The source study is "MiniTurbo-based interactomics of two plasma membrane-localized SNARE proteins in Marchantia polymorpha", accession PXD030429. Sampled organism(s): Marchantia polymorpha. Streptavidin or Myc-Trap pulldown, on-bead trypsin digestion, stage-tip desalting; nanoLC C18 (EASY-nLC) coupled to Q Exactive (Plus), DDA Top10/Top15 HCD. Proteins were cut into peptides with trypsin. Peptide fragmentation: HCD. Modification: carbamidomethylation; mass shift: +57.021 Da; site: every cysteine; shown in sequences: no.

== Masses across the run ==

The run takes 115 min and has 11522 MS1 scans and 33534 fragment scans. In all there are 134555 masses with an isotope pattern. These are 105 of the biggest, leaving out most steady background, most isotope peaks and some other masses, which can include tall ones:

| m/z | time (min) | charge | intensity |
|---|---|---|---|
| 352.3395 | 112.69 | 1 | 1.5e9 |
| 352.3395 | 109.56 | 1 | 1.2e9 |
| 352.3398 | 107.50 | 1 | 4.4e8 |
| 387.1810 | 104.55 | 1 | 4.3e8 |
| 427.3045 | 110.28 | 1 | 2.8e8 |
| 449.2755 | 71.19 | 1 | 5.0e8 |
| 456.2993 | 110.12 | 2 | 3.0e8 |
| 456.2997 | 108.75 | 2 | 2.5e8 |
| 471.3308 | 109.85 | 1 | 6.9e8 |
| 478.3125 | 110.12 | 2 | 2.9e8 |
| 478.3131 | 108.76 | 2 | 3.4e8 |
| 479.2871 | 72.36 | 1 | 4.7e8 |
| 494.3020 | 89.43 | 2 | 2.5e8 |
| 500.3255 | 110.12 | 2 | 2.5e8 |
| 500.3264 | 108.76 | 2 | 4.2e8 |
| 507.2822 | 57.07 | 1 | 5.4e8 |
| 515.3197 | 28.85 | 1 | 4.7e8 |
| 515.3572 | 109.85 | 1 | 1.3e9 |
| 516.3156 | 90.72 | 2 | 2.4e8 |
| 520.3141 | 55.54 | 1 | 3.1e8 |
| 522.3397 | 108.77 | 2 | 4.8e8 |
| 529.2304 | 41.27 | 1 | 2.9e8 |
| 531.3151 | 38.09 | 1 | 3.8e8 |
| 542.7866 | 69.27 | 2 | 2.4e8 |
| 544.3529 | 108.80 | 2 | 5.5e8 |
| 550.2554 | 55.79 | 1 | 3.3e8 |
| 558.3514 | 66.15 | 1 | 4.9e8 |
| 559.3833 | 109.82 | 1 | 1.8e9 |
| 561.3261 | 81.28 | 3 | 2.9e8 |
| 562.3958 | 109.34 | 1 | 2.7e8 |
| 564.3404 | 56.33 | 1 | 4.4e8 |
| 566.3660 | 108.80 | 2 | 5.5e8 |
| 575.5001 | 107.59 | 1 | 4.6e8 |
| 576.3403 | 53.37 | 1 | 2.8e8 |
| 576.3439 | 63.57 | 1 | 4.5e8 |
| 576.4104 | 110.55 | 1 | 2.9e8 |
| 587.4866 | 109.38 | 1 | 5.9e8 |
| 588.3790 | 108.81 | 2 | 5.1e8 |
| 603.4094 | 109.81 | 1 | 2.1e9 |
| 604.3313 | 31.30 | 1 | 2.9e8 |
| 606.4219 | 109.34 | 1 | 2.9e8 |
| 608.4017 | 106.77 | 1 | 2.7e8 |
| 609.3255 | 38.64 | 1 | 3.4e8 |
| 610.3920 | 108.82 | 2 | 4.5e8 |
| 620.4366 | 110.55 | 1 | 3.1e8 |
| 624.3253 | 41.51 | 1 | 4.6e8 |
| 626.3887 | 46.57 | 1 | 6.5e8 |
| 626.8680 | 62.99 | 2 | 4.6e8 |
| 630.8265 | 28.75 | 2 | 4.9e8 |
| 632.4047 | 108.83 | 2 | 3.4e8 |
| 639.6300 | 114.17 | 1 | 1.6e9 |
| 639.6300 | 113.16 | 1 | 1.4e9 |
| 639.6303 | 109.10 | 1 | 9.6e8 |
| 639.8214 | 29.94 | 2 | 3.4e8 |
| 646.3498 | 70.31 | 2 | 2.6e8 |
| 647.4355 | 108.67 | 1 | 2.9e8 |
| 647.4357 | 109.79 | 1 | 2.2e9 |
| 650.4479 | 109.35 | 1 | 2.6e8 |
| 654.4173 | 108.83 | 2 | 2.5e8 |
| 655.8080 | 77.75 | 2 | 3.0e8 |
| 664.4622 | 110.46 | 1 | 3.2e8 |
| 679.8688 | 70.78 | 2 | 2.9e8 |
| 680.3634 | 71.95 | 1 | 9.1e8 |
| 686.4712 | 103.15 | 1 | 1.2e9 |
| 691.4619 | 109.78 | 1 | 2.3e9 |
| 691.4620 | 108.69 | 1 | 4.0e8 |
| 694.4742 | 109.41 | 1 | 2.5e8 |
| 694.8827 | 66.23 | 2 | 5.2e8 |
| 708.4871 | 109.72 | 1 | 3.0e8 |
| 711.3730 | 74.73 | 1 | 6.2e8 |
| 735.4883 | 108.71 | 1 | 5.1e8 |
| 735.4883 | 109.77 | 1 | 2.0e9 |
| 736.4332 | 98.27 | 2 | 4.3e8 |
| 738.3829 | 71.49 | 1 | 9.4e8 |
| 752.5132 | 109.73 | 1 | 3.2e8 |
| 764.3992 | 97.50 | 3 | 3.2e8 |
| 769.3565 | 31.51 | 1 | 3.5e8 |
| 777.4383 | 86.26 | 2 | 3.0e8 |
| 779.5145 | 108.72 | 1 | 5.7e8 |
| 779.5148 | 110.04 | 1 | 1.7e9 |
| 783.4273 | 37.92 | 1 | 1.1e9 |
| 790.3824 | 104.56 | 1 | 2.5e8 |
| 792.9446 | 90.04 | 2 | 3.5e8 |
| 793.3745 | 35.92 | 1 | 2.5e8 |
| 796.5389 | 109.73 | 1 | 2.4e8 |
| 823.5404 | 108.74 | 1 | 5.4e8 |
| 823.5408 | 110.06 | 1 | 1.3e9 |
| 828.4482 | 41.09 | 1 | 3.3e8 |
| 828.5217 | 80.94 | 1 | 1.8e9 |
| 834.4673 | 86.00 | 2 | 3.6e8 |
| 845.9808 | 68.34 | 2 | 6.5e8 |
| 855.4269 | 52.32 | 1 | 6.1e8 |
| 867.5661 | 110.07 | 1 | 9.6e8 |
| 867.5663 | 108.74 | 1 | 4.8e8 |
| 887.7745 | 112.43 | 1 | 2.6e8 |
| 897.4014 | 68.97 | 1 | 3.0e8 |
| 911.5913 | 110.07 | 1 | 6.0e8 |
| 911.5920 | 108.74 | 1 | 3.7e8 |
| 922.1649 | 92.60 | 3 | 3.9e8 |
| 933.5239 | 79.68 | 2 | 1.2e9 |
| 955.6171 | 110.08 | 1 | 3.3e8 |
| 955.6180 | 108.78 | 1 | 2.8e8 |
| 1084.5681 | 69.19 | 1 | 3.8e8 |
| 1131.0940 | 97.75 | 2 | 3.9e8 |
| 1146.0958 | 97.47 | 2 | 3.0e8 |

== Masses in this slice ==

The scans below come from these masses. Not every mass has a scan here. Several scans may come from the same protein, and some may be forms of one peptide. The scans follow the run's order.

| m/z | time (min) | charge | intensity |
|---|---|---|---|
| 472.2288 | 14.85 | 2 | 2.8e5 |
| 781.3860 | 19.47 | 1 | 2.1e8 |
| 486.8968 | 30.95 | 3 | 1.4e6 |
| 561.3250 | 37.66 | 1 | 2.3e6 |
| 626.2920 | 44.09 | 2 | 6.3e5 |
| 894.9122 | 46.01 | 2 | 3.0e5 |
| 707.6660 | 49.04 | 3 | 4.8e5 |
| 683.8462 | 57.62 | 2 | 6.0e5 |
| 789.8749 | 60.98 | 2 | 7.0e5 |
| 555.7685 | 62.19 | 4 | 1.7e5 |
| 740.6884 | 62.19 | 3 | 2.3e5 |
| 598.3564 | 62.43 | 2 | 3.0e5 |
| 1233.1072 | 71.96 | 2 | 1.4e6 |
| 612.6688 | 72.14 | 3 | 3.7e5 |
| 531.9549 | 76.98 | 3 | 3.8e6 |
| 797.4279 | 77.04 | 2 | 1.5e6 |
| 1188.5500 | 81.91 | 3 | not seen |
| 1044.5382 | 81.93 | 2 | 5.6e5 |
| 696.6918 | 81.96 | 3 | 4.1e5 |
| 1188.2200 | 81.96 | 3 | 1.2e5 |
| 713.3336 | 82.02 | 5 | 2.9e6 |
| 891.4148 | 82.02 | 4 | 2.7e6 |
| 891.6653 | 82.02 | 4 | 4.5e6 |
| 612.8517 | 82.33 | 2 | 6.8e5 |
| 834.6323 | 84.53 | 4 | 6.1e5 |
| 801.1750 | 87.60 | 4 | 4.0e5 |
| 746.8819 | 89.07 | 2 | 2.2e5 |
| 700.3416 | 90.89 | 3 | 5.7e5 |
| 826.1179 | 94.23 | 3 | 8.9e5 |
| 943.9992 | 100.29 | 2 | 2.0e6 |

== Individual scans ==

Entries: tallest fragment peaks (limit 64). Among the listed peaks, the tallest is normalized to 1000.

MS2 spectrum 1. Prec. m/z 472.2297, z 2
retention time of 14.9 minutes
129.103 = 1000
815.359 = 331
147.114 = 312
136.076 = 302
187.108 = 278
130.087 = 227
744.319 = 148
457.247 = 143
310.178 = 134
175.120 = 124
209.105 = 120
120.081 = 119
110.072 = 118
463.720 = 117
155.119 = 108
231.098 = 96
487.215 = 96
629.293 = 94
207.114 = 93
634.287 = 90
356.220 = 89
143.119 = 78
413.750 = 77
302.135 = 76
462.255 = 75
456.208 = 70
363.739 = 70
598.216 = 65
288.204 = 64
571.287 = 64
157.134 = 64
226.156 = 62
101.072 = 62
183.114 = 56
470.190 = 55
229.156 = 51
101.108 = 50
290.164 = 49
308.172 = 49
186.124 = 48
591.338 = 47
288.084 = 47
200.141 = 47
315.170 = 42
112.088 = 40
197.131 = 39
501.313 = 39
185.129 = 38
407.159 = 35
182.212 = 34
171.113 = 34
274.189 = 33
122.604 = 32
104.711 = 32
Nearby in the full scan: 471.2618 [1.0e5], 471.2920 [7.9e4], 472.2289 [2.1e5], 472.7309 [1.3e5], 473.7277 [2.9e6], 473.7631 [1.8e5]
First choice: KADGDFYK, confident
From: Uncharacterized protein (AXG93_3217s1250, A0A176VWC8)
Ion assignments: 101.11 is a1; 120.08 is Imm-F; 129.10 is y1-H2O; 130.09 is y1-NH3; 136.08 is Imm-Y; 147.11 is y1; 183.11 is b2-NH3; 200.14 is b2; 288.08 is internal DGD; 310.18 is y2; 315.17 is b3; 457.25 is y3; 463.72 is parent-NH3^2; 470.19 is b5-NH3; 487.22 is b5; 629.29 is y5; 634.29 is b6; 744.32 is y6; 815.36 is y7

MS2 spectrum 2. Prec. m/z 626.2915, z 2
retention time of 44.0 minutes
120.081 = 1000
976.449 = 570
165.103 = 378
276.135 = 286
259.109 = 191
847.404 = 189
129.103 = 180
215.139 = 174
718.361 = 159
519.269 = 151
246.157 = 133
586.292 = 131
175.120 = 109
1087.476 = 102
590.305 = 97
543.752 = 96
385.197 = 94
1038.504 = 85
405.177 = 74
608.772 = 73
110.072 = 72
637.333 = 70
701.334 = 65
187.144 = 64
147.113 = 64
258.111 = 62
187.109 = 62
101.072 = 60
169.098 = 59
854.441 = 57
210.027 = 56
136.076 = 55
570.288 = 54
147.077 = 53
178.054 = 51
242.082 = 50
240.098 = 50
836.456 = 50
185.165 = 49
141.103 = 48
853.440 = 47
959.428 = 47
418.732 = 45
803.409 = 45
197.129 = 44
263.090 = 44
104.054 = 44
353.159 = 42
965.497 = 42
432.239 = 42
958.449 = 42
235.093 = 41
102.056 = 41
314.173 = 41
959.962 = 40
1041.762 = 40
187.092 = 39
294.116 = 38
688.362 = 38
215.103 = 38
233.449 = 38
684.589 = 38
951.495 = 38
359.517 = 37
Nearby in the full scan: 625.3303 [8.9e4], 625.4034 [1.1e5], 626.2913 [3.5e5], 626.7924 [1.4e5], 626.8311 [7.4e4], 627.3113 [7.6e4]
First choice: FQEEQASWAR, confident
From: Uncharacterized protein (AXG93_3217s1250, A0A176VWC8)
Ion assignments: 101.07 is Imm-Q; 102.06 is Imm-E; 120.08 is Imm-F; 175.12 is y1; 240.10 is internal QE-H2O; 246.16 is y2; 258.11 is internal QE; 259.11 is b2-NH3; 276.14 is b2; 405.18 is b3; 432.24 is y3; 519.27 is y4; 543.75 is y9-H2O^2; 590.31 is y5; 701.33 is y6-NH3; 718.36 is y6; 847.40 is y7; 958.45 is y8-H2O; 959.43 is y8-NH3; 976.45 is y8; 1087.48 is y9-NH3

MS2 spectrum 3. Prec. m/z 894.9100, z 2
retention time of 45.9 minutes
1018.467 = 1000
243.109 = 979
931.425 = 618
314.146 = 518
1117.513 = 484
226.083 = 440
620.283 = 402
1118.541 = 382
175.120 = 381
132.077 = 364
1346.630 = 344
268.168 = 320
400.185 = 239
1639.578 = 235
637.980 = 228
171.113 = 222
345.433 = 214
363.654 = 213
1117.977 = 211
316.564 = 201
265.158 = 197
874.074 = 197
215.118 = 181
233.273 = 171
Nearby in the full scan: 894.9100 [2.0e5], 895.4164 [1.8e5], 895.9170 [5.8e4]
First choice: NQAETQVSPVDAQMDR, confident
From: Uncharacterized protein (AXG93_3217s1250, A0A176VWC8)
Ion assignments: 175.12 is y1; 215.12 is a2; 226.08 is b2-NH3; 243.11 is b2; 314.15 is b3; 620.28 is y5; 931.43 is y8; 1018.47 is y9; 1117.51 is y10; 1346.63 is y12

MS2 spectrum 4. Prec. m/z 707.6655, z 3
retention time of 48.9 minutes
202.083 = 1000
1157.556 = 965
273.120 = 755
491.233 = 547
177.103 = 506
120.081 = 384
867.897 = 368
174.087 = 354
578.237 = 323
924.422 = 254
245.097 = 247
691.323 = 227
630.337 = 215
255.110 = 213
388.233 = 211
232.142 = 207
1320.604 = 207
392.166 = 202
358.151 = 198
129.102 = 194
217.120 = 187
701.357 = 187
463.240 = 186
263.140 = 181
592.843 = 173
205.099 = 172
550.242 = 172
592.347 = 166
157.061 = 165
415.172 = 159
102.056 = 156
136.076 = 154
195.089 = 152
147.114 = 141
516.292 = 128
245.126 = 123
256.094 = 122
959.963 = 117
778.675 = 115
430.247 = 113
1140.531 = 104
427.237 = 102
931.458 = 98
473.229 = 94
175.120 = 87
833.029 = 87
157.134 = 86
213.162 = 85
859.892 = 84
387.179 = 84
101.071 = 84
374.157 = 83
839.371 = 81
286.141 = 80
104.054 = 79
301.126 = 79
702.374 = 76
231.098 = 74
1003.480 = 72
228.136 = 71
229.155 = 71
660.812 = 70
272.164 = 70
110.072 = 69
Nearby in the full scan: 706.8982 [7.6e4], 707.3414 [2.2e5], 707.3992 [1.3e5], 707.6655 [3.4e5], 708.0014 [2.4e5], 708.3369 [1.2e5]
First choice: NSALGYGHYPETEANQGVGR at M+1, confident
From: Uncharacterized protein (AXG93_3217s1250, A0A176VWC8)
Ion assignments: 101.07 is Imm-Q; 102.06 is Imm-E; 110.07 is Imm-H; 136.08 is Imm-Y; 174.09 is a2; 175.12 is y1; 195.09 is internal GH; 202.08 is b2; 231.10 is internal ET; 232.14 is y2; 245.13 is a3; 255.11 is b3-H2O; 256.09 is b3-NH3; 273.12 is b3; 358.15 is internal YGH; 388.23 is y4; 415.17 is internal GYGH; 516.29 is y5; 630.34 is y6; 660.81 is y12^2; 701.36 is y7; 839.37 is y15^2; 867.90 is y16^2; 924.42 is y17^2; 931.46 is y9; 959.96 is y18^2; 1003.48 is y19^2; 1140.53 is y11-NH3; 1157.56 is y11; 1320.60 is y12

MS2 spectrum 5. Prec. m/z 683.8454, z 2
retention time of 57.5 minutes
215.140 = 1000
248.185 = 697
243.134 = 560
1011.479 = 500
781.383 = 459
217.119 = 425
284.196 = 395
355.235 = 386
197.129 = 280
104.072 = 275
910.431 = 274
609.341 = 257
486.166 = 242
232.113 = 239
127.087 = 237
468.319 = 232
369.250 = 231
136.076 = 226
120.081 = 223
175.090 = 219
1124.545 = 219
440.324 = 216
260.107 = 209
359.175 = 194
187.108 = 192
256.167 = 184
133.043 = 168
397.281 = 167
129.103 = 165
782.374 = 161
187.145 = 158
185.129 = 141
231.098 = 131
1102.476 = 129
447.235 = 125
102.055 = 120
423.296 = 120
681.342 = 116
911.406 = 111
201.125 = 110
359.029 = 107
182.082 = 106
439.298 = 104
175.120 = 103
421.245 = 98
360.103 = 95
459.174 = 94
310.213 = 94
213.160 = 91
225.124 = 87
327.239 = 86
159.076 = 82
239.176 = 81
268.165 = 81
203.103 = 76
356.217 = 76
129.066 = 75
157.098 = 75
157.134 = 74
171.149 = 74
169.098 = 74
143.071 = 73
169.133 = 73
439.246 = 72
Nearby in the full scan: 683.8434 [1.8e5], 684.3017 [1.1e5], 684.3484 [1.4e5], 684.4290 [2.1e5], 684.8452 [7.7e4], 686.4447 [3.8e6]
First choice: EIITEGDGRTIY, likely
From: Acetolactate synthase (Mp_7g01940, A0AAF6BV84), if the peptide is right
Ion assignments: 102.06 is a1; 136.08 is Imm-Y; 182.08 is y1; 215.14 is a2; 225.12 is b2-H2O; 243.13 is b2; 356.22 is b3; 609.34 is y5; 781.38 is y7; 910.43 is y8; 1011.48 is y9; 1124.55 is y10

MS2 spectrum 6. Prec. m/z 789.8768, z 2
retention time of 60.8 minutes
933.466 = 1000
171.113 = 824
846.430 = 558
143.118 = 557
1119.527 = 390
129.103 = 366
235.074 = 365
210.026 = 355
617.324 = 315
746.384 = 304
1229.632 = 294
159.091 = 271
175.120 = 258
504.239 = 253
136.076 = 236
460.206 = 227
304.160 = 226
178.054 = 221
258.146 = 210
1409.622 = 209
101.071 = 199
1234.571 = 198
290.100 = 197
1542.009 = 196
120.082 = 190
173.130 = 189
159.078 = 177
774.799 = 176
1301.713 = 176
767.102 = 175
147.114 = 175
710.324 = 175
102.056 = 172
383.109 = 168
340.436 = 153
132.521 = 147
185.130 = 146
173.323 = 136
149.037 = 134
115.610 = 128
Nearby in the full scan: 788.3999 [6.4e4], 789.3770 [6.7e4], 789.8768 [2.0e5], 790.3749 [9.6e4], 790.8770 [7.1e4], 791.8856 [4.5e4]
First choice: VASSDWSTQLEAER, confident
From: Uncharacterized protein (AXG93_3217s1250, A0A176VWC8)
Ion assignments: 101.07 is Imm-Q; 102.06 is Imm-E; 143.12 is a2; 159.08 is internal AS; 159.09 is Imm-W; 171.11 is b2; 175.12 is y1; 258.15 is b3; 290.10 is internal SSD; 304.16 is y2; 460.21 is b5; 504.24 is y4; 617.32 is y5; 846.43 is y7; 933.47 is y8; 1119.53 is y9; 1234.57 is y10

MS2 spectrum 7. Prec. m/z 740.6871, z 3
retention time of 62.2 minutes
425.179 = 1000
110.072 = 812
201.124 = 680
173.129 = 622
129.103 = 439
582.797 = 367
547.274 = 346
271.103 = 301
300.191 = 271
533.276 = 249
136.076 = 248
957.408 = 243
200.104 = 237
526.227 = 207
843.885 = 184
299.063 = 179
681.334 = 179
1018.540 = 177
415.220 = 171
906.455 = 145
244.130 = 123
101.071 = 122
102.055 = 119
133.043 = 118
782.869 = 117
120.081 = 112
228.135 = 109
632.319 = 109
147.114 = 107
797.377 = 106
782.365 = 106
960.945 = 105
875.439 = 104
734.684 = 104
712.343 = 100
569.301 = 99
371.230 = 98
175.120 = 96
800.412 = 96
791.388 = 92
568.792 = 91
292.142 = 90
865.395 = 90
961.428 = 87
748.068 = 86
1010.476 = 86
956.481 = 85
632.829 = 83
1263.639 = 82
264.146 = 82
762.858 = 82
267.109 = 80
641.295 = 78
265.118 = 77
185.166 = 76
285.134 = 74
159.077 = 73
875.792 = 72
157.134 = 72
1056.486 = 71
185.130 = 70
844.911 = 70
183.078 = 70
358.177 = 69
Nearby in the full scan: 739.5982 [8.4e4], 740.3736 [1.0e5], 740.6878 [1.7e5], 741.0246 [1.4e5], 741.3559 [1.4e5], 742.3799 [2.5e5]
First choice: SLVAYHEVGHAVCGTLTPGHD, confident
From: AAA+ ATPase domain-containing protein (AXG93_2090s1200, A0A176W9Q2)
Ion assignments: 102.06 is Imm-E; 110.07 is Imm-H; 133.04 is Imm-C(cam); 136.08 is Imm-Y; 159.08 is internal GT; 173.13 is a2; 201.12 is b2; 267.11 is internal HE; 271.10 is y2; 292.14 is internal PGH; 300.19 is b3; 371.23 is b4; 425.18 is y4; 526.23 is y5; 547.27 is b10^2; 582.80 is b11^2; 632.32 is b12^2; 712.34 is b13^2; 734.68 is parent-H2O^3; 782.37 is b15-H2O^2; 782.87 is b15-H2O^2 13C; 791.39 is b15^2; 797.38 is y8; 843.89 is y16^2; 956.48 is b9; 957.41 is y9; 960.95 is y18^2; 1010.48 is y19^2; 1056.49 is y10; 1263.64 is b12

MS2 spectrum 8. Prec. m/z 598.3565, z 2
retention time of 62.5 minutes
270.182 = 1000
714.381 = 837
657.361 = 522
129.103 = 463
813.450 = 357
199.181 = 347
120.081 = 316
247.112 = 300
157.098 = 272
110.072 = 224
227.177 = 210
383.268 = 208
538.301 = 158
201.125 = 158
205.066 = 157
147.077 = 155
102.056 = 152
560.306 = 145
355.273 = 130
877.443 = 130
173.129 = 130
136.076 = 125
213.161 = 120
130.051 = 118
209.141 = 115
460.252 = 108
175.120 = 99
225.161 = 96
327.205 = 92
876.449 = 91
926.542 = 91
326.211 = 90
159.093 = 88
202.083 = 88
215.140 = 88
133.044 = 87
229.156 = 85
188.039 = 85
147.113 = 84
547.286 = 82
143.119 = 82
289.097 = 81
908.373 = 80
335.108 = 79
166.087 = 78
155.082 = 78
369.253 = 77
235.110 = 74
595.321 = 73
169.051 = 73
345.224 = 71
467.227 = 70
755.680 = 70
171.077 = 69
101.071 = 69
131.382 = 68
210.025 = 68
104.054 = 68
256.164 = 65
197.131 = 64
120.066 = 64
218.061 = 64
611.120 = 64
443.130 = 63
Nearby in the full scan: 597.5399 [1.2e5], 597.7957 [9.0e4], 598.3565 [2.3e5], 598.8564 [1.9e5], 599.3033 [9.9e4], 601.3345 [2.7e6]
First choice: GVLLVGPPGTGKT, confident
From: AAA+ ATPase domain-containing protein (AXG93_2090s1200, A0A176W9Q2)
Ion assignments: 102.06 is y1-H2O; 120.07 is y1; 129.10 is a2; 155.08 is internal GP; 157.10 is b2; 199.18 is internal LL-CO; 213.16 is internal VL; 227.18 is internal LL; 270.18 is b3; 355.27 is a4; 383.27 is b4; 538.30 is internal PPGTGK; 560.31 is y6; 657.36 is y7; 714.38 is y8; 813.45 is y9; 926.54 is y10

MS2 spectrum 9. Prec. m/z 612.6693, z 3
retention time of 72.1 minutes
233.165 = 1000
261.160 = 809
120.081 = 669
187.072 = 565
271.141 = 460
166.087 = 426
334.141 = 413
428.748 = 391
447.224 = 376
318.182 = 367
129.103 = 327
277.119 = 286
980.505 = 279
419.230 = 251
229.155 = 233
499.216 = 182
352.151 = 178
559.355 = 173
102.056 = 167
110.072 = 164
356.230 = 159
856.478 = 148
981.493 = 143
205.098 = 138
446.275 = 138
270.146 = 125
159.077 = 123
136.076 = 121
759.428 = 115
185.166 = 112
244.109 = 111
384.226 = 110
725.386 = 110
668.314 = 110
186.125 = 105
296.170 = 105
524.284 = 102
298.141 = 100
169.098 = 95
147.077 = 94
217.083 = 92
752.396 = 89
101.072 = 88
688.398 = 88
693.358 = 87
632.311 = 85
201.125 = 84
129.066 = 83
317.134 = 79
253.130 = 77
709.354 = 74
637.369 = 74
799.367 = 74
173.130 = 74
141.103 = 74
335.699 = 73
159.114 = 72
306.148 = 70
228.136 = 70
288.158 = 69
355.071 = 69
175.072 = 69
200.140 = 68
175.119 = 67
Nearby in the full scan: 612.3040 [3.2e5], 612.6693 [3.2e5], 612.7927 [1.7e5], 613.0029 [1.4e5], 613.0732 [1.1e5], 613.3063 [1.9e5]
First choice: SSIVHIDIDPAEIGKNK, confident
From: Acetolactate synthase (Mp_7g01940, A0AAF6BV84)
Ion assignments: 102.06 is Imm-E; 110.07 is Imm-H; 129.10 is y1-H2O; 147.08 is a2; 175.07 is b2; 261.16 is y2; 270.15 is b3-H2O; 288.16 is b3; 298.14 is internal PAE; 335.70 is y6-H2O^2; 428.75 is y8^2; 446.28 is y4; 524.28 is b5; 559.36 is y5; 637.37 is b6; 688.40 is y6; 725.39 is y13^2; 752.40 is b7; 759.43 is y7; 856.48 is y8; 980.51 is b9

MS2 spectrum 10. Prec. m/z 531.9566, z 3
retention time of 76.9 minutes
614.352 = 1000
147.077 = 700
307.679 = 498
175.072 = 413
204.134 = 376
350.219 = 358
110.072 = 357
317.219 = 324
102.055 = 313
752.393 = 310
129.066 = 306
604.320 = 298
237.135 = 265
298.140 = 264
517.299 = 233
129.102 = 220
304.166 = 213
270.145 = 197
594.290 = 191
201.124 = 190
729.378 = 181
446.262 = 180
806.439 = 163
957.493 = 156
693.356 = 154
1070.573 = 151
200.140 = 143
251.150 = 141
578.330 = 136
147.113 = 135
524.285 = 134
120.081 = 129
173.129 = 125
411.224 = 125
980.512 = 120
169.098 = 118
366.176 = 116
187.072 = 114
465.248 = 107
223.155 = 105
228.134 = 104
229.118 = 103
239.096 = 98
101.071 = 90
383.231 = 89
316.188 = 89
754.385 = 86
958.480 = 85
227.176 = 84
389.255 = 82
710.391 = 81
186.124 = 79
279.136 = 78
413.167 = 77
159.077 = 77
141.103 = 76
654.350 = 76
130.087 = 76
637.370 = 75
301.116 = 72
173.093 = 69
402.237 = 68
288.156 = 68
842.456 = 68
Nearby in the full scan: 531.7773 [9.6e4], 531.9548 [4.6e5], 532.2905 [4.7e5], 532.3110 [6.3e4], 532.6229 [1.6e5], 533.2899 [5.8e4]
Against scan 9, this peptide measures about 242.14 Da lighter. Shared peaks include scan 9's b2, b3, b5, b6, b7 and b9. Moved by the same mass: scan 9's y4 to 204.13 (y2 here), y5 to 317.22 (y3 here), y6 to 446.26 (y4 here), y7 to 517.30 (y5 here), y8 to 614.35 (y6 here).
First choice: SSIVHIDIDPAEIGK, confident
From: Acetolactate synthase (Mp_7g01940, A0AAF6BV84)
Ion assignments: 102.06 is Imm-E; 110.07 is Imm-H; 129.10 is y1-H2O; 130.09 is y1-NH3; 141.10 is internal PA-CO; 147.08 is a2; 147.11 is y1; 169.10 is internal PA; 173.13 is internal SI-CO; 175.07 is b2; 186.12 is y2-H2O; 201.12 is internal SI; 204.13 is y2; 223.16 is internal HI-CO; 229.12 is internal ID; 237.14 is internal VH; 251.15 is internal HI; 270.15 is b3-H2O; 288.16 is b3; 298.14 is internal PAE; 307.68 is y6^2; 317.22 is y3; 350.22 is internal IVH; 366.18 is internal HID; 411.22 is internal PAEI; 413.17 is internal DPAE; 446.26 is y4; 465.25 is internal VHID; 517.30 is y5; 524.29 is b5; 604.32 is y11^2; 614.35 is y6; 637.37 is b6; 710.39 is y13^2; 729.38 is y7; 752.39 is b7; 842.46 is y8; 957.49 is y9; 980.51 is b9; 1070.57 is y10

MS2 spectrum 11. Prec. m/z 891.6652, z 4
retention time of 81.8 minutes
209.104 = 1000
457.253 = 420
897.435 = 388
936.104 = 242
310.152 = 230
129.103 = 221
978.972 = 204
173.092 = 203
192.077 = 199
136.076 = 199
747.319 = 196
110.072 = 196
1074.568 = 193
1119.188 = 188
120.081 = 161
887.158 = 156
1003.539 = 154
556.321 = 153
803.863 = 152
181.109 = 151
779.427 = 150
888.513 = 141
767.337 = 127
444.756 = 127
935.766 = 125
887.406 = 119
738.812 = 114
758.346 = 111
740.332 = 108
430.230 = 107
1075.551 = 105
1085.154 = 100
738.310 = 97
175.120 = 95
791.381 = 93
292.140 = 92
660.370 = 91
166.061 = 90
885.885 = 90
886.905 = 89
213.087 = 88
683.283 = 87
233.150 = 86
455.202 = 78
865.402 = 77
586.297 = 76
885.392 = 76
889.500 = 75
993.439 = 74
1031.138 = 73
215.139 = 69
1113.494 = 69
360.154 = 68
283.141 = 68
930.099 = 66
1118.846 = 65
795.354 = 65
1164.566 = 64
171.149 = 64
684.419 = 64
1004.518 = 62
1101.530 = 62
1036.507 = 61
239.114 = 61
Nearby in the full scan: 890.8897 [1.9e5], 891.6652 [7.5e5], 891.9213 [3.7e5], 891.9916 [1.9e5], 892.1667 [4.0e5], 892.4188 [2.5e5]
First choice: AHTYLGDPDHEEQIYPDFCTVADGFKVPNAR at M+1, confident
From: Acetolactate synthase (Mp_7g01940, A0AAF6BV84)
Ion assignments: 110.07 is Imm-H; 120.08 is Imm-F; 136.08 is Imm-Y; 175.12 is y1; 181.11 is a2; 209.10 is b2; 213.09 is internal DP; 239.11 is internal HT; 283.14 is internal PNA; 292.14 is b3-H2O; 310.15 is b3; 360.15 is internal PDF; 444.76 is y8^2; 455.20 is b4-H2O; 457.25 is y4; 556.32 is y5; 586.30 is b5; 683.28 is b12^2; 684.42 is y6; 738.31 is b13-H2O^2; 738.81 is b13-NH3^2; 740.33 is b7-H2O; 747.32 is b13^2; 758.35 is b7; 795.35 is b14-NH3^2; 803.86 is b14^2; 885.39 is b15^2; 886.91 is parent-H2O^4; 887.16 is parent-NH3^4; 887.41 is parent-NH3^4 13C; 888.51 is y8; 897.44 is y16^2; 935.77 is y24^3; 936.10 is y24^3 13C; 978.97 is y17^2; 1003.54 is y9; 1074.57 is y10; 1085.15 is y28^3; 1118.85 is y29^3; 1119.19 is y29^3 13C

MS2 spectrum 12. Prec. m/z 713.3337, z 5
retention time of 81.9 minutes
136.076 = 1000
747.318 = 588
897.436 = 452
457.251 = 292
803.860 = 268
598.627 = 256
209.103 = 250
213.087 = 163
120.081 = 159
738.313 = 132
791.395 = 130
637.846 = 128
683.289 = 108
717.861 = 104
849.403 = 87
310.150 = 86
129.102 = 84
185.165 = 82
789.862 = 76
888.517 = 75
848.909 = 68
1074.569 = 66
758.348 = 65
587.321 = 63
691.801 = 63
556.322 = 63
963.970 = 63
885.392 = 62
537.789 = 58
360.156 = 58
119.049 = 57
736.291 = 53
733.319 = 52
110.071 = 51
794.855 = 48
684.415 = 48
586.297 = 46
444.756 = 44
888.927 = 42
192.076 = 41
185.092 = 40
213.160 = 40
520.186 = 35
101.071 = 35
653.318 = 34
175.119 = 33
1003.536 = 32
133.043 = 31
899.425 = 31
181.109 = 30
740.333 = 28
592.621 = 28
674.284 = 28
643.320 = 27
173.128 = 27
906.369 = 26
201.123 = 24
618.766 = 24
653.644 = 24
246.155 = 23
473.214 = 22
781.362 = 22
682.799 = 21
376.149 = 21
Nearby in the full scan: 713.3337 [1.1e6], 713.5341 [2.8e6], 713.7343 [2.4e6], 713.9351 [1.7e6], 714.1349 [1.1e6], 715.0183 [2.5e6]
First choice: AHTYLGDPDHEEQIYPDFCTVADGFKVPNAR, confident
From: Acetolactate synthase (Mp_7g01940, A0AAF6BV84)
Ion assignments: 101.07 is Imm-Q; 110.07 is Imm-H; 120.08 is Imm-F; 133.04 is Imm-C(cam); 136.08 is Imm-Y; 173.13 is internal TV-CO; 175.12 is y1; 181.11 is a2; 185.09 is internal DP-CO; 201.12 is internal TV; 209.10 is b2; 213.09 is internal DP; 246.16 is y2; 310.15 is b3; 360.16 is internal PDF; 376.15 is internal YPD; 444.76 is y8^2; 457.25 is y4; 473.21 is b4; 520.19 is internal PDFC; 537.79 is y10^2; 556.32 is y5; 586.30 is b5; 587.32 is y11^2; 598.63 is y16^3; 618.77 is b11^2; 637.85 is y12^2; 643.32 is b6; 674.28 is b12-H2O^2; 683.29 is b12^2; 684.42 is y6; 717.86 is y13^2; 736.29 is internal PDHEEQ; 738.31 is b13-H2O^2; 740.33 is b7-H2O; 747.32 is b13^2; 758.35 is b7; 791.40 is y14^2; 794.86 is b14-H2O^2; 803.86 is b14^2; 848.91 is y15^2; 885.39 is b15^2; 888.93 is y16-NH3^2; 897.44 is y16^2; 1003.54 is y9; 1074.57 is y10

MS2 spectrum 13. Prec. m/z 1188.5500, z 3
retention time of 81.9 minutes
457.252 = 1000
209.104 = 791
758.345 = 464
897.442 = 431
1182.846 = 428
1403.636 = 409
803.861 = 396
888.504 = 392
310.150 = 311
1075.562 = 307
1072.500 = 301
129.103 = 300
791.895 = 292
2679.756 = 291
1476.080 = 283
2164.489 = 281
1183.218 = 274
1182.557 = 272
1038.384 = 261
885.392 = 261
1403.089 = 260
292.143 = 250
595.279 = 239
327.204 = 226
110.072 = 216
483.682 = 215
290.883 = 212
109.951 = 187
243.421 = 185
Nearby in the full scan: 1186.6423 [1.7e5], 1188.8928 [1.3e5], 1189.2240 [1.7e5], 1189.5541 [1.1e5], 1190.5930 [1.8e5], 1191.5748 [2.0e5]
First choice: AHTYLGDPDHEEQIYPDFCTVADGFKVPNAR at M+1, possible
From: Acetolactate synthase (Mp_7g01940, A0AAF6BV84), if the peptide is right
Ion assignments: 110.07 is Imm-H; 209.10 is b2; 292.14 is b3-H2O; 310.15 is b3; 457.25 is y4; 758.35 is b7; 803.86 is b14^2; 885.39 is b15^2; 888.50 is y8; 897.44 is y16^2

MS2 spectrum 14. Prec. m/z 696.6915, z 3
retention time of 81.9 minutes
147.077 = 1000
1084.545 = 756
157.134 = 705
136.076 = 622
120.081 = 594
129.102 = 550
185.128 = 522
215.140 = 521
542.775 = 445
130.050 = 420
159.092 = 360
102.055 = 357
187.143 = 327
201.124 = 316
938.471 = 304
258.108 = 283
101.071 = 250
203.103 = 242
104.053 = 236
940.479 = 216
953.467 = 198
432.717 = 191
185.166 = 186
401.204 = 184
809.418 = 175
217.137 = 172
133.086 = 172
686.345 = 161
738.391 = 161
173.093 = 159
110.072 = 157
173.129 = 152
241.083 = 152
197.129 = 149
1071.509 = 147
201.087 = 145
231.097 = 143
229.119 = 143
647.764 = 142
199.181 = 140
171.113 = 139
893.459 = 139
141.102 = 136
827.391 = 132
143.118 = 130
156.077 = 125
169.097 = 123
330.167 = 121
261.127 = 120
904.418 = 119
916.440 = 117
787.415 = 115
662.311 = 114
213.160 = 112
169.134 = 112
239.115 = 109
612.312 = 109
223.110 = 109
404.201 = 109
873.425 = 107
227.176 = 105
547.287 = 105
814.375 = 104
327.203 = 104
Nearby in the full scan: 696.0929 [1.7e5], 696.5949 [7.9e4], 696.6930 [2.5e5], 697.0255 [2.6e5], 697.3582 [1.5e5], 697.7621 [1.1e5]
First choice: AILSEFTEIPAENRVAAEQ, probable
From: AAA+ ATPase domain-containing protein (AXG93_2090s1200, A0A176W9Q2)
Ion assignments: 101.07 is Imm-Q; 102.06 is Imm-E; 120.08 is Imm-F; 130.05 is y1-NH3; 147.08 is y1; 157.13 is a2; 185.13 is b2; 258.11 is y2-H2O; 330.17 is internal LSE; 542.78 is y10^2; 787.42 is y7; 873.43 is b8-H2O; 916.44 is y8; 1084.55 is y10

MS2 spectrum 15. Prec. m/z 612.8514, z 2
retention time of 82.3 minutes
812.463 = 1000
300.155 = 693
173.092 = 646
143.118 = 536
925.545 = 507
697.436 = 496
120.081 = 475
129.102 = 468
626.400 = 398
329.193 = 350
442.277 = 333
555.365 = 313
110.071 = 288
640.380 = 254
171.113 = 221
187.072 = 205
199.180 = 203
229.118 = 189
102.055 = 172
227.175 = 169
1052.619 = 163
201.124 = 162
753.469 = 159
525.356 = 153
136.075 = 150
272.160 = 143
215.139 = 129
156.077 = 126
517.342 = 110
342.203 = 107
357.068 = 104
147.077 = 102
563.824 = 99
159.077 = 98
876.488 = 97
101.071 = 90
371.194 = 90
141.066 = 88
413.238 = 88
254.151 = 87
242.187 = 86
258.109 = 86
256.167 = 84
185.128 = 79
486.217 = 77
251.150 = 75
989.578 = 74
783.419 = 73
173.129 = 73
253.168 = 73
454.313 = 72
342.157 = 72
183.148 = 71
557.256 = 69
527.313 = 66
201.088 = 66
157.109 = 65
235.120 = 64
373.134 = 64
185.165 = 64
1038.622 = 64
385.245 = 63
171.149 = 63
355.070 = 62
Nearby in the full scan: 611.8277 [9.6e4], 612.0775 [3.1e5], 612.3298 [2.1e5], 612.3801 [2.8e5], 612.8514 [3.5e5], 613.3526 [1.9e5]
First choice: ADILDAALLRPG, confident
From: AAA+ ATPase domain-containing protein (AXG93_2090s1200, A0A176W9Q2)
Ion assignments: 159.08 is a2; 173.09 is y2; 185.13 is internal AL; 187.07 is b2; 199.18 is internal IL-CO; 201.12 is internal DI-CO; 227.18 is internal IL; 229.12 is internal DI; 256.17 is internal AAL; 258.11 is internal DAA; 272.16 is a3; 300.16 is b3; 329.19 is y3; 342.20 is internal DIL; 371.19 is internal LDAA; 385.25 is a4; 413.24 is b4; 442.28 is y4; 454.31 is internal ALLR; 555.37 is y5; 626.40 is y6; 697.44 is y7; 783.42 is b8; 812.46 is y8; 925.55 is y9; 1038.62 is y10; 1052.62 is b10

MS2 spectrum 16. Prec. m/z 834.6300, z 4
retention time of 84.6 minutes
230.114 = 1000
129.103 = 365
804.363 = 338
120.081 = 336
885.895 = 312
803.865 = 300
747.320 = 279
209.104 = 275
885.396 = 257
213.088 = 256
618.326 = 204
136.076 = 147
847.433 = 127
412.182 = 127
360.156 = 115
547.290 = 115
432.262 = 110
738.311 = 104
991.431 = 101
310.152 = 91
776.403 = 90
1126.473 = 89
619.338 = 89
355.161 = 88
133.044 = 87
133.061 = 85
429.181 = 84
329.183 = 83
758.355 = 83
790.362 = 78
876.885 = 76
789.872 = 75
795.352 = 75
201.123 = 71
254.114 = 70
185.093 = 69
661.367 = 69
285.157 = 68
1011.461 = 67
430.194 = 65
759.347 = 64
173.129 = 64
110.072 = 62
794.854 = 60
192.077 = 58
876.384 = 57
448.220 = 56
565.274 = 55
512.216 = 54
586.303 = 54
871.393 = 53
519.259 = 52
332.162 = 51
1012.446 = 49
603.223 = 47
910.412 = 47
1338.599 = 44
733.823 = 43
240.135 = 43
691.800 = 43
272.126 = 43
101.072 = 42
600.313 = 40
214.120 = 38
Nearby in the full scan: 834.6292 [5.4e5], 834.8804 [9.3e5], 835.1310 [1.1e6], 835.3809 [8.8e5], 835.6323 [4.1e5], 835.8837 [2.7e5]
Against scan 12, this peptide measures about 227.14 Da lighter. The peaks in common include scan 12's b2, b3, b5, b7, b13^2, b14^2 and b15^2. Shifted by that mass: scan 12's y4 to 230.11 (y2 here), y5 to 329.18 (y3 here), y9 to 776.40 (y7 here), y10 to 847.43 (y8 here).
First choice: AHTYLGDPDHEEQIYPDFCTVADGFKVPN, confident
From: Acetolactate synthase (Mp_7g01940, A0AAF6BV84)
Ion assignments: 101.07 is Imm-Q; 110.07 is Imm-H; 120.08 is Imm-F; 133.04 is Imm-C(cam); 133.06 is y1; 136.08 is Imm-Y; 173.13 is internal TV-CO; 201.12 is internal TV; 209.10 is b2; 213.09 is y2-NH3; 230.11 is y2; 310.15 is b3; 329.18 is y3; 360.16 is internal PDF; 432.26 is internal GFKV; 448.22 is internal DGFK; 586.30 is b5; 661.37 is y6; 738.31 is b13-H2O^2; 747.32 is b13^2; 758.36 is b7; 776.40 is y7; 794.85 is b14-H2O^2; 795.35 is b14-NH3^2; 803.87 is b14^2; 804.36 is b14^2 13C; 847.43 is y8; 876.38 is b15-H2O^2; 876.89 is b15-NH3^2; 885.40 is b15^2; 885.90 is b15^2 13C; 991.43 is b17^2

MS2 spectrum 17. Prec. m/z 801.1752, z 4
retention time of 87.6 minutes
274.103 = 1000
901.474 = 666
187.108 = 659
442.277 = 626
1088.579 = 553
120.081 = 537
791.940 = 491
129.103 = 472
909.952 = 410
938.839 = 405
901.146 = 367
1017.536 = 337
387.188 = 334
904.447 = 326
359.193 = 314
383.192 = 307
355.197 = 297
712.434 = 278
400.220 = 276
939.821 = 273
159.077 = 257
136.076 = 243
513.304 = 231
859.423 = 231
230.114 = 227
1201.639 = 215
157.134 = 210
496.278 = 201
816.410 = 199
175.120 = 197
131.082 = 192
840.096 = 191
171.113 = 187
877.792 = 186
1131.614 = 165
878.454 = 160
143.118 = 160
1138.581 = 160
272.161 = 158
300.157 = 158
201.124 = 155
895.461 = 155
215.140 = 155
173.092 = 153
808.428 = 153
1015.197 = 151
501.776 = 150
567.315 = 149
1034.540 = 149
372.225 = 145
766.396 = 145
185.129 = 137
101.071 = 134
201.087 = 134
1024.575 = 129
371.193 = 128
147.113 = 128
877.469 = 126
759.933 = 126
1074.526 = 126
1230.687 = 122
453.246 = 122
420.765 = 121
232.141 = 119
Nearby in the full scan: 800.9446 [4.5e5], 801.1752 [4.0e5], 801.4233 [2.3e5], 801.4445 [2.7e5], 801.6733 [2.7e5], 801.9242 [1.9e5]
First choice: TGDIIALAGLKDTITGETLCDSDKPVVLER at M+1, probable
From: Elongation factor G, chloroplastic (AXG93_4577s1040, A0A176W5Y1)
Ion assignments: 131.08 is a2; 159.08 is b2; 175.12 is y1; 272.16 is internal ITG; 274.10 is b3; 359.19 is a4; 387.19 is b4; 400.22 is y3-NH3; 420.77 is y7^2; 712.43 is y6; 766.40 is y13^2; 859.42 is y15^2; 877.47 is y24^3; 901.15 is y25^3; 901.47 is y25^3 13C; 909.95 is y16^2; 938.84 is y26^3; 1024.58 is y9-H2O; 1074.53 is y19^2; 1138.58 is y20^2

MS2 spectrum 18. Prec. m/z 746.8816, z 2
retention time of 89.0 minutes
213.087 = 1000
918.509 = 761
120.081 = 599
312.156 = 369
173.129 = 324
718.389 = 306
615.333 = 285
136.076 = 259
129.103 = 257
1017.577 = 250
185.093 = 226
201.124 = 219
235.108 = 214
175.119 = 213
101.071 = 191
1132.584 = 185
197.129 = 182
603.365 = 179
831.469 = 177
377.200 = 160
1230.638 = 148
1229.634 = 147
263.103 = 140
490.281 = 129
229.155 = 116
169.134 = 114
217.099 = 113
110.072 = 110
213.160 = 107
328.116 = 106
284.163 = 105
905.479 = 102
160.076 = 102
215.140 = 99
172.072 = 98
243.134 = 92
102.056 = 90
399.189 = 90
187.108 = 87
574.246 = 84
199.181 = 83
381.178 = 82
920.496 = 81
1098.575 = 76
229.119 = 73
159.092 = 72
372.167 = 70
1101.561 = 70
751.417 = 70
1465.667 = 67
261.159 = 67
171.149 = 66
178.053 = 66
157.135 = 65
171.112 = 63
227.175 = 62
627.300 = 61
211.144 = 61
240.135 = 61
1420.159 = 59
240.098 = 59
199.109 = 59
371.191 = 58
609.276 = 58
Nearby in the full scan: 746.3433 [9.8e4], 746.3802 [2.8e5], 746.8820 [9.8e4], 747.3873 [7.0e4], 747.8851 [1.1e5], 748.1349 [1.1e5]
First choice: FDPDVSLDIIAMR at M+1, confident
From: AAA+ ATPase domain-containing protein (AXG93_2090s1200, A0A176W9Q2)
Ion assignments: 120.08 is Imm-F; 175.12 is y1; 235.11 is a2; 263.10 is b2; 312.16 is internal PDV; 328.12 is internal DPD; 377.20 is y3; 399.19 is internal PDVS; 490.28 is y4; 574.25 is b5; 603.37 is y5; 615.33 is y11^2; 627.30 is internal PDVSLD; 718.39 is y6; 831.47 is y7; 918.51 is y8; 1017.58 is y9

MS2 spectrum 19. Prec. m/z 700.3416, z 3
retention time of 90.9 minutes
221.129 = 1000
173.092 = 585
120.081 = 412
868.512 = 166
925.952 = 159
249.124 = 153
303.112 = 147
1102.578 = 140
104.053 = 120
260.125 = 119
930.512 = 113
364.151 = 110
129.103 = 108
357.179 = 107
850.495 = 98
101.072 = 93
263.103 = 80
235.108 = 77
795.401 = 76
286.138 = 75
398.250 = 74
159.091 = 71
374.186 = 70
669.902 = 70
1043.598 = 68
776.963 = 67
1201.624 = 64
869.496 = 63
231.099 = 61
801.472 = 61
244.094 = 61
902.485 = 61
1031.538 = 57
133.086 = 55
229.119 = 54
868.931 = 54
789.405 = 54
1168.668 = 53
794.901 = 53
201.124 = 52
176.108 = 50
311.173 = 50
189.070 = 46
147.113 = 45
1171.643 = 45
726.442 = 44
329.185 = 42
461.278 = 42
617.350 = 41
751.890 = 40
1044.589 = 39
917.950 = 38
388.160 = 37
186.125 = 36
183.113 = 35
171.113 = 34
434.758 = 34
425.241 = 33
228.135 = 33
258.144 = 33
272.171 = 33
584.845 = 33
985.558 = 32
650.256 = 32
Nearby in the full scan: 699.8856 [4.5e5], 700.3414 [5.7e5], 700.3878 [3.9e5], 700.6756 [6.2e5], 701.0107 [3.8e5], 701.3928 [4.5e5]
First choice: TFDFSNWVAELEEQKQK, confident
From: Acetolactate synthase (Mp_7g01940, A0AAF6BV84)
Ion assignments: 101.07 is Imm-Q; 120.08 is Imm-F; 129.10 is y1-H2O; 147.11 is y1; 159.09 is Imm-W; 221.13 is a2; 249.12 is b2; 258.14 is y2-NH3; 364.15 is b3; 388.16 is internal SNW; 789.41 is y6; 794.90 is y13^2; 795.40 is y13^2 13C; 902.49 is y7; 925.95 is y15^2; 1031.54 is y8; 1102.58 is y9

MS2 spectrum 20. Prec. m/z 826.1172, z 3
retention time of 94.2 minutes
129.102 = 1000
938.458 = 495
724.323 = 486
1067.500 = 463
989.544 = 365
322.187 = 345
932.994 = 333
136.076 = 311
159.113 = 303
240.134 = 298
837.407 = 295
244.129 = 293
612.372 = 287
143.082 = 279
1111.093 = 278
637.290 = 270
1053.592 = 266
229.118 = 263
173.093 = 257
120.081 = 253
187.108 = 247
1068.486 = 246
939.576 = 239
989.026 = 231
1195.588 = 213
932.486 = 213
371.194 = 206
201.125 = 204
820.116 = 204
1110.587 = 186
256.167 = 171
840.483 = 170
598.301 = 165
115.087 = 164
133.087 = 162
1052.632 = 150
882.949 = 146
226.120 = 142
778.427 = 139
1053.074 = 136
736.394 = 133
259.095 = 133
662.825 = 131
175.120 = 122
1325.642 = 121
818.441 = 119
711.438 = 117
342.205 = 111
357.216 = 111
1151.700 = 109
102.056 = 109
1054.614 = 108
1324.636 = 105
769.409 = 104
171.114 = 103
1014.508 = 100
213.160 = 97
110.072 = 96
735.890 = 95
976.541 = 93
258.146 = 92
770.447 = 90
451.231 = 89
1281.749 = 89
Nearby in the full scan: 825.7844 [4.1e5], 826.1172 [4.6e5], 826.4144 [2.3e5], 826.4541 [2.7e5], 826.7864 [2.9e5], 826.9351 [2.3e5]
First choice: AAIDKIVEVLVEKETLSGEEFR at M+1, confident
From: AAA+ ATPase domain-containing protein (AXG93_2090s1200, A0A176W9Q2)
Ion assignments: 102.06 is Imm-E; 115.09 is a2; 120.08 is Imm-F; 143.08 is b2; 175.12 is y1; 201.13 is internal LS; 213.16 is internal IV; 226.12 is y3^2; 229.12 is internal ID; 240.13 is internal EK-H2O; 244.13 is internal DK; 256.17 is b3; 258.15 is internal EK; 322.19 is y2; 357.22 is internal IDK; 371.19 is b4; 451.23 is y3; 598.30 is y10^2; 612.37 is b6; 637.29 is y5; 662.83 is y11^2; 711.44 is b7; 724.32 is y6; 778.43 is y20^3; 818.44 is y14^2; 820.12 is parent-NH3^3; 837.41 is y7; 840.48 is b8; 882.95 is y15^2; 932.49 is y16^2; 932.99 is y16^2 13C; 938.46 is y8; 989.03 is y17^2; 1052.63 is b10; 1053.07 is y18^2; 1067.50 is y9; 1110.59 is y19^2; 1111.09 is y19^2 13C; 1151.70 is b11; 1195.59 is y10; 1324.64 is y11; 1325.64 is y11 13C

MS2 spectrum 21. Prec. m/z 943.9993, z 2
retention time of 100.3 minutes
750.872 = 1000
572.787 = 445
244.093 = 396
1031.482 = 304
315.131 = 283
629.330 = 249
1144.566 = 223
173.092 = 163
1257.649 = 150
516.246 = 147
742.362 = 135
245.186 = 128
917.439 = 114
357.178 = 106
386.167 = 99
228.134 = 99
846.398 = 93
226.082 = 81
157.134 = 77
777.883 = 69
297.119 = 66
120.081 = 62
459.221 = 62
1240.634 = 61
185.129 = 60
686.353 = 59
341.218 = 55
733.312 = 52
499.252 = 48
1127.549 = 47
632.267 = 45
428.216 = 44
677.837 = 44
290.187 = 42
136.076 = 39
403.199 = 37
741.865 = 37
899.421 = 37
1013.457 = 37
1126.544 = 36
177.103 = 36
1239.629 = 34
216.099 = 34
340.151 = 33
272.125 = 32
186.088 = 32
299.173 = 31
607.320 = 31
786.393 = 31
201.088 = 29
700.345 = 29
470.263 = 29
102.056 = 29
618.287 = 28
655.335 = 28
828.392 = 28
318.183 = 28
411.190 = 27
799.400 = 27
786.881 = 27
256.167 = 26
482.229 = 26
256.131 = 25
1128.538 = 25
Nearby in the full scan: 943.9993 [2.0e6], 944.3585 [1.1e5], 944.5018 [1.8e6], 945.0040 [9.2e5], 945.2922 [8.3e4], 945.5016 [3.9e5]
First choice: TPGFSGADLANLLNEAAIL, confident
From: AAA+ ATPase domain-containing protein (AXG93_2090s1200, A0A176W9Q2)
Ion assignments: 102.06 is Imm-E; 120.08 is Imm-F; 216.10 is internal SGA; 228.13 is a3; 244.09 is internal GAD; 245.19 is y2; 256.13 is b3; 256.17 is internal AAI; 272.13 is internal EAA; 297.12 is internal NEA-H2O; 299.17 is internal LAN; 315.13 is internal NEA; 341.22 is internal NLL; 357.18 is internal LNE; 386.17 is internal NEAA; 403.20 is b4; 428.22 is internal LNEA; 470.26 is internal LLNE; 618.29 is b7; 733.31 is b8; 828.39 is b9-H2O; 846.40 is b9; 899.42 is b10-H2O; 917.44 is b10; 1031.48 is b11; 1126.54 is b12-H2O; 1127.55 is b12-NH3; 1144.57 is b12; 1239.63 is b13-H2O; 1240.63 is b13-NH3; 1257.65 is b13

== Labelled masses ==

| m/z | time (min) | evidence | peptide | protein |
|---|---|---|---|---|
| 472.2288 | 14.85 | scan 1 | KADGDFYK | Uncharacterized protein (A0A176VWC8) |
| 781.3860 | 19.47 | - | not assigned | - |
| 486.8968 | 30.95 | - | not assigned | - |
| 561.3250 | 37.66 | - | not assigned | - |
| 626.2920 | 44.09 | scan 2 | FQEEQASWAR | Uncharacterized protein (A0A176VWC8) |
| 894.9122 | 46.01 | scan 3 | NQAETQVSPVDAQMDR | Uncharacterized protein (A0A176VWC8) |
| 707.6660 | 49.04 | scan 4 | NSALGYGHYPETEANQGVGR at M+1 | Uncharacterized protein (A0A176VWC8) |
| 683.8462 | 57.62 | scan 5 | EIITEGDGRTIY (uncertain) | Acetolactate synthase (A0AAF6BV84), if the peptide is right |
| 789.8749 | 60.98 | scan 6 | VASSDWSTQLEAER | Uncharacterized protein (A0A176VWC8) |
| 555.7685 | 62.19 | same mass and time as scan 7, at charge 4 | SLVAYHEVGHAVCGTLTPGHD | AAA+ ATPase domain-containing protein (A0A176W9Q2) |
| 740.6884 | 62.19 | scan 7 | SLVAYHEVGHAVCGTLTPGHD | AAA+ ATPase domain-containing protein (A0A176W9Q2) |
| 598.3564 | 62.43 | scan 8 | GVLLVGPPGTGKT | AAA+ ATPase domain-containing protein (A0A176W9Q2) |
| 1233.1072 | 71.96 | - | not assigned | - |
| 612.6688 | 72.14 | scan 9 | SSIVHIDIDPAEIGKNK | Acetolactate synthase (A0AAF6BV84) |
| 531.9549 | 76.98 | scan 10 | SSIVHIDIDPAEIGK | Acetolactate synthase (A0AAF6BV84) |
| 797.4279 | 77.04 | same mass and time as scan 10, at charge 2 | SSIVHIDIDPAEIGK | Acetolactate synthase (A0AAF6BV84) |
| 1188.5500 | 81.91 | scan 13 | AHTYLGDPDHEEQIYPDFCTVADGFKVPNAR at M+1 (uncertain) | Acetolactate synthase (A0AAF6BV84), if the peptide is right |
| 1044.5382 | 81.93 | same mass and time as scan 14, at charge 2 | AILSEFTEIPAENRVAAEQ | AAA+ ATPase domain-containing protein (A0A176W9Q2) |
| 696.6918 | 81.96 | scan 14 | AILSEFTEIPAENRVAAEQ | AAA+ ATPase domain-containing protein (A0A176W9Q2) |
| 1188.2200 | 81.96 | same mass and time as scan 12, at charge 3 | AHTYLGDPDHEEQIYPDFCTVADGFKVPNAR | Acetolactate synthase (A0AAF6BV84) |
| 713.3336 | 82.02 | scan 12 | AHTYLGDPDHEEQIYPDFCTVADGFKVPNAR | Acetolactate synthase (A0AAF6BV84) |
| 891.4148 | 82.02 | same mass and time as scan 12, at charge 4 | AHTYLGDPDHEEQIYPDFCTVADGFKVPNAR | Acetolactate synthase (A0AAF6BV84) |
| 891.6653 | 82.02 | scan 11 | AHTYLGDPDHEEQIYPDFCTVADGFKVPNAR at M+1 | Acetolactate synthase (A0AAF6BV84) |
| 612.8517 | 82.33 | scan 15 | ADILDAALLRPG | AAA+ ATPase domain-containing protein (A0A176W9Q2) |
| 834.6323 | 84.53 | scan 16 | AHTYLGDPDHEEQIYPDFCTVADGFKVPN | Acetolactate synthase (A0AAF6BV84) |
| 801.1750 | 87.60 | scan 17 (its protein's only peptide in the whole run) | TGDIIALAGLKDTITGETLCDSDKPVVLER at M+1 | Elongation factor G, chloroplastic (A0A176W5Y1) (rests on one peptide) |
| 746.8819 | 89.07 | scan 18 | FDPDVSLDIIAMR at M+1 | AAA+ ATPase domain-containing protein (A0A176W9Q2) |
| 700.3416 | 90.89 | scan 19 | TFDFSNWVAELEEQKQK | Acetolactate synthase (A0AAF6BV84) |
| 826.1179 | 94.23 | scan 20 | AAIDKIVEVLVEKETLSGEEFR at M+1 | AAA+ ATPase domain-containing protein (A0A176W9Q2) |
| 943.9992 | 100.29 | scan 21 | TPGFSGADLANLLNEAAIL | AAA+ ATPase domain-containing protein (A0A176W9Q2) |

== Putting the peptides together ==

- Scans 1, 2, 3, 4 and 6: 5 peptides of Uncharacterized protein (AXG93_3217s1250, A0A176VWC8). These scans cover residues 196-203, 369-382, 406-415, 457-472 and 606-625 of its 796 residues.
- Scans 7, 8, 14, 15, 18, 20 and 21: 7 peptides of AAA+ ATPase domain-containing protein (AXG93_2090s1200, A0A176W9Q2). These scans cover residues 273-285, 386-397, 426-457, 494-514 and 654-694 of its 698 residues.
- Scans 9, 10, 11, 12, 16 and 19: 5 peptides of Acetolactate synthase (Mp_7g01940, A0AAF6BV84). These scans cover residues 399-415, 442-458 and 592-622 of its 678 residues. Scans 5 and 13 may belong here too.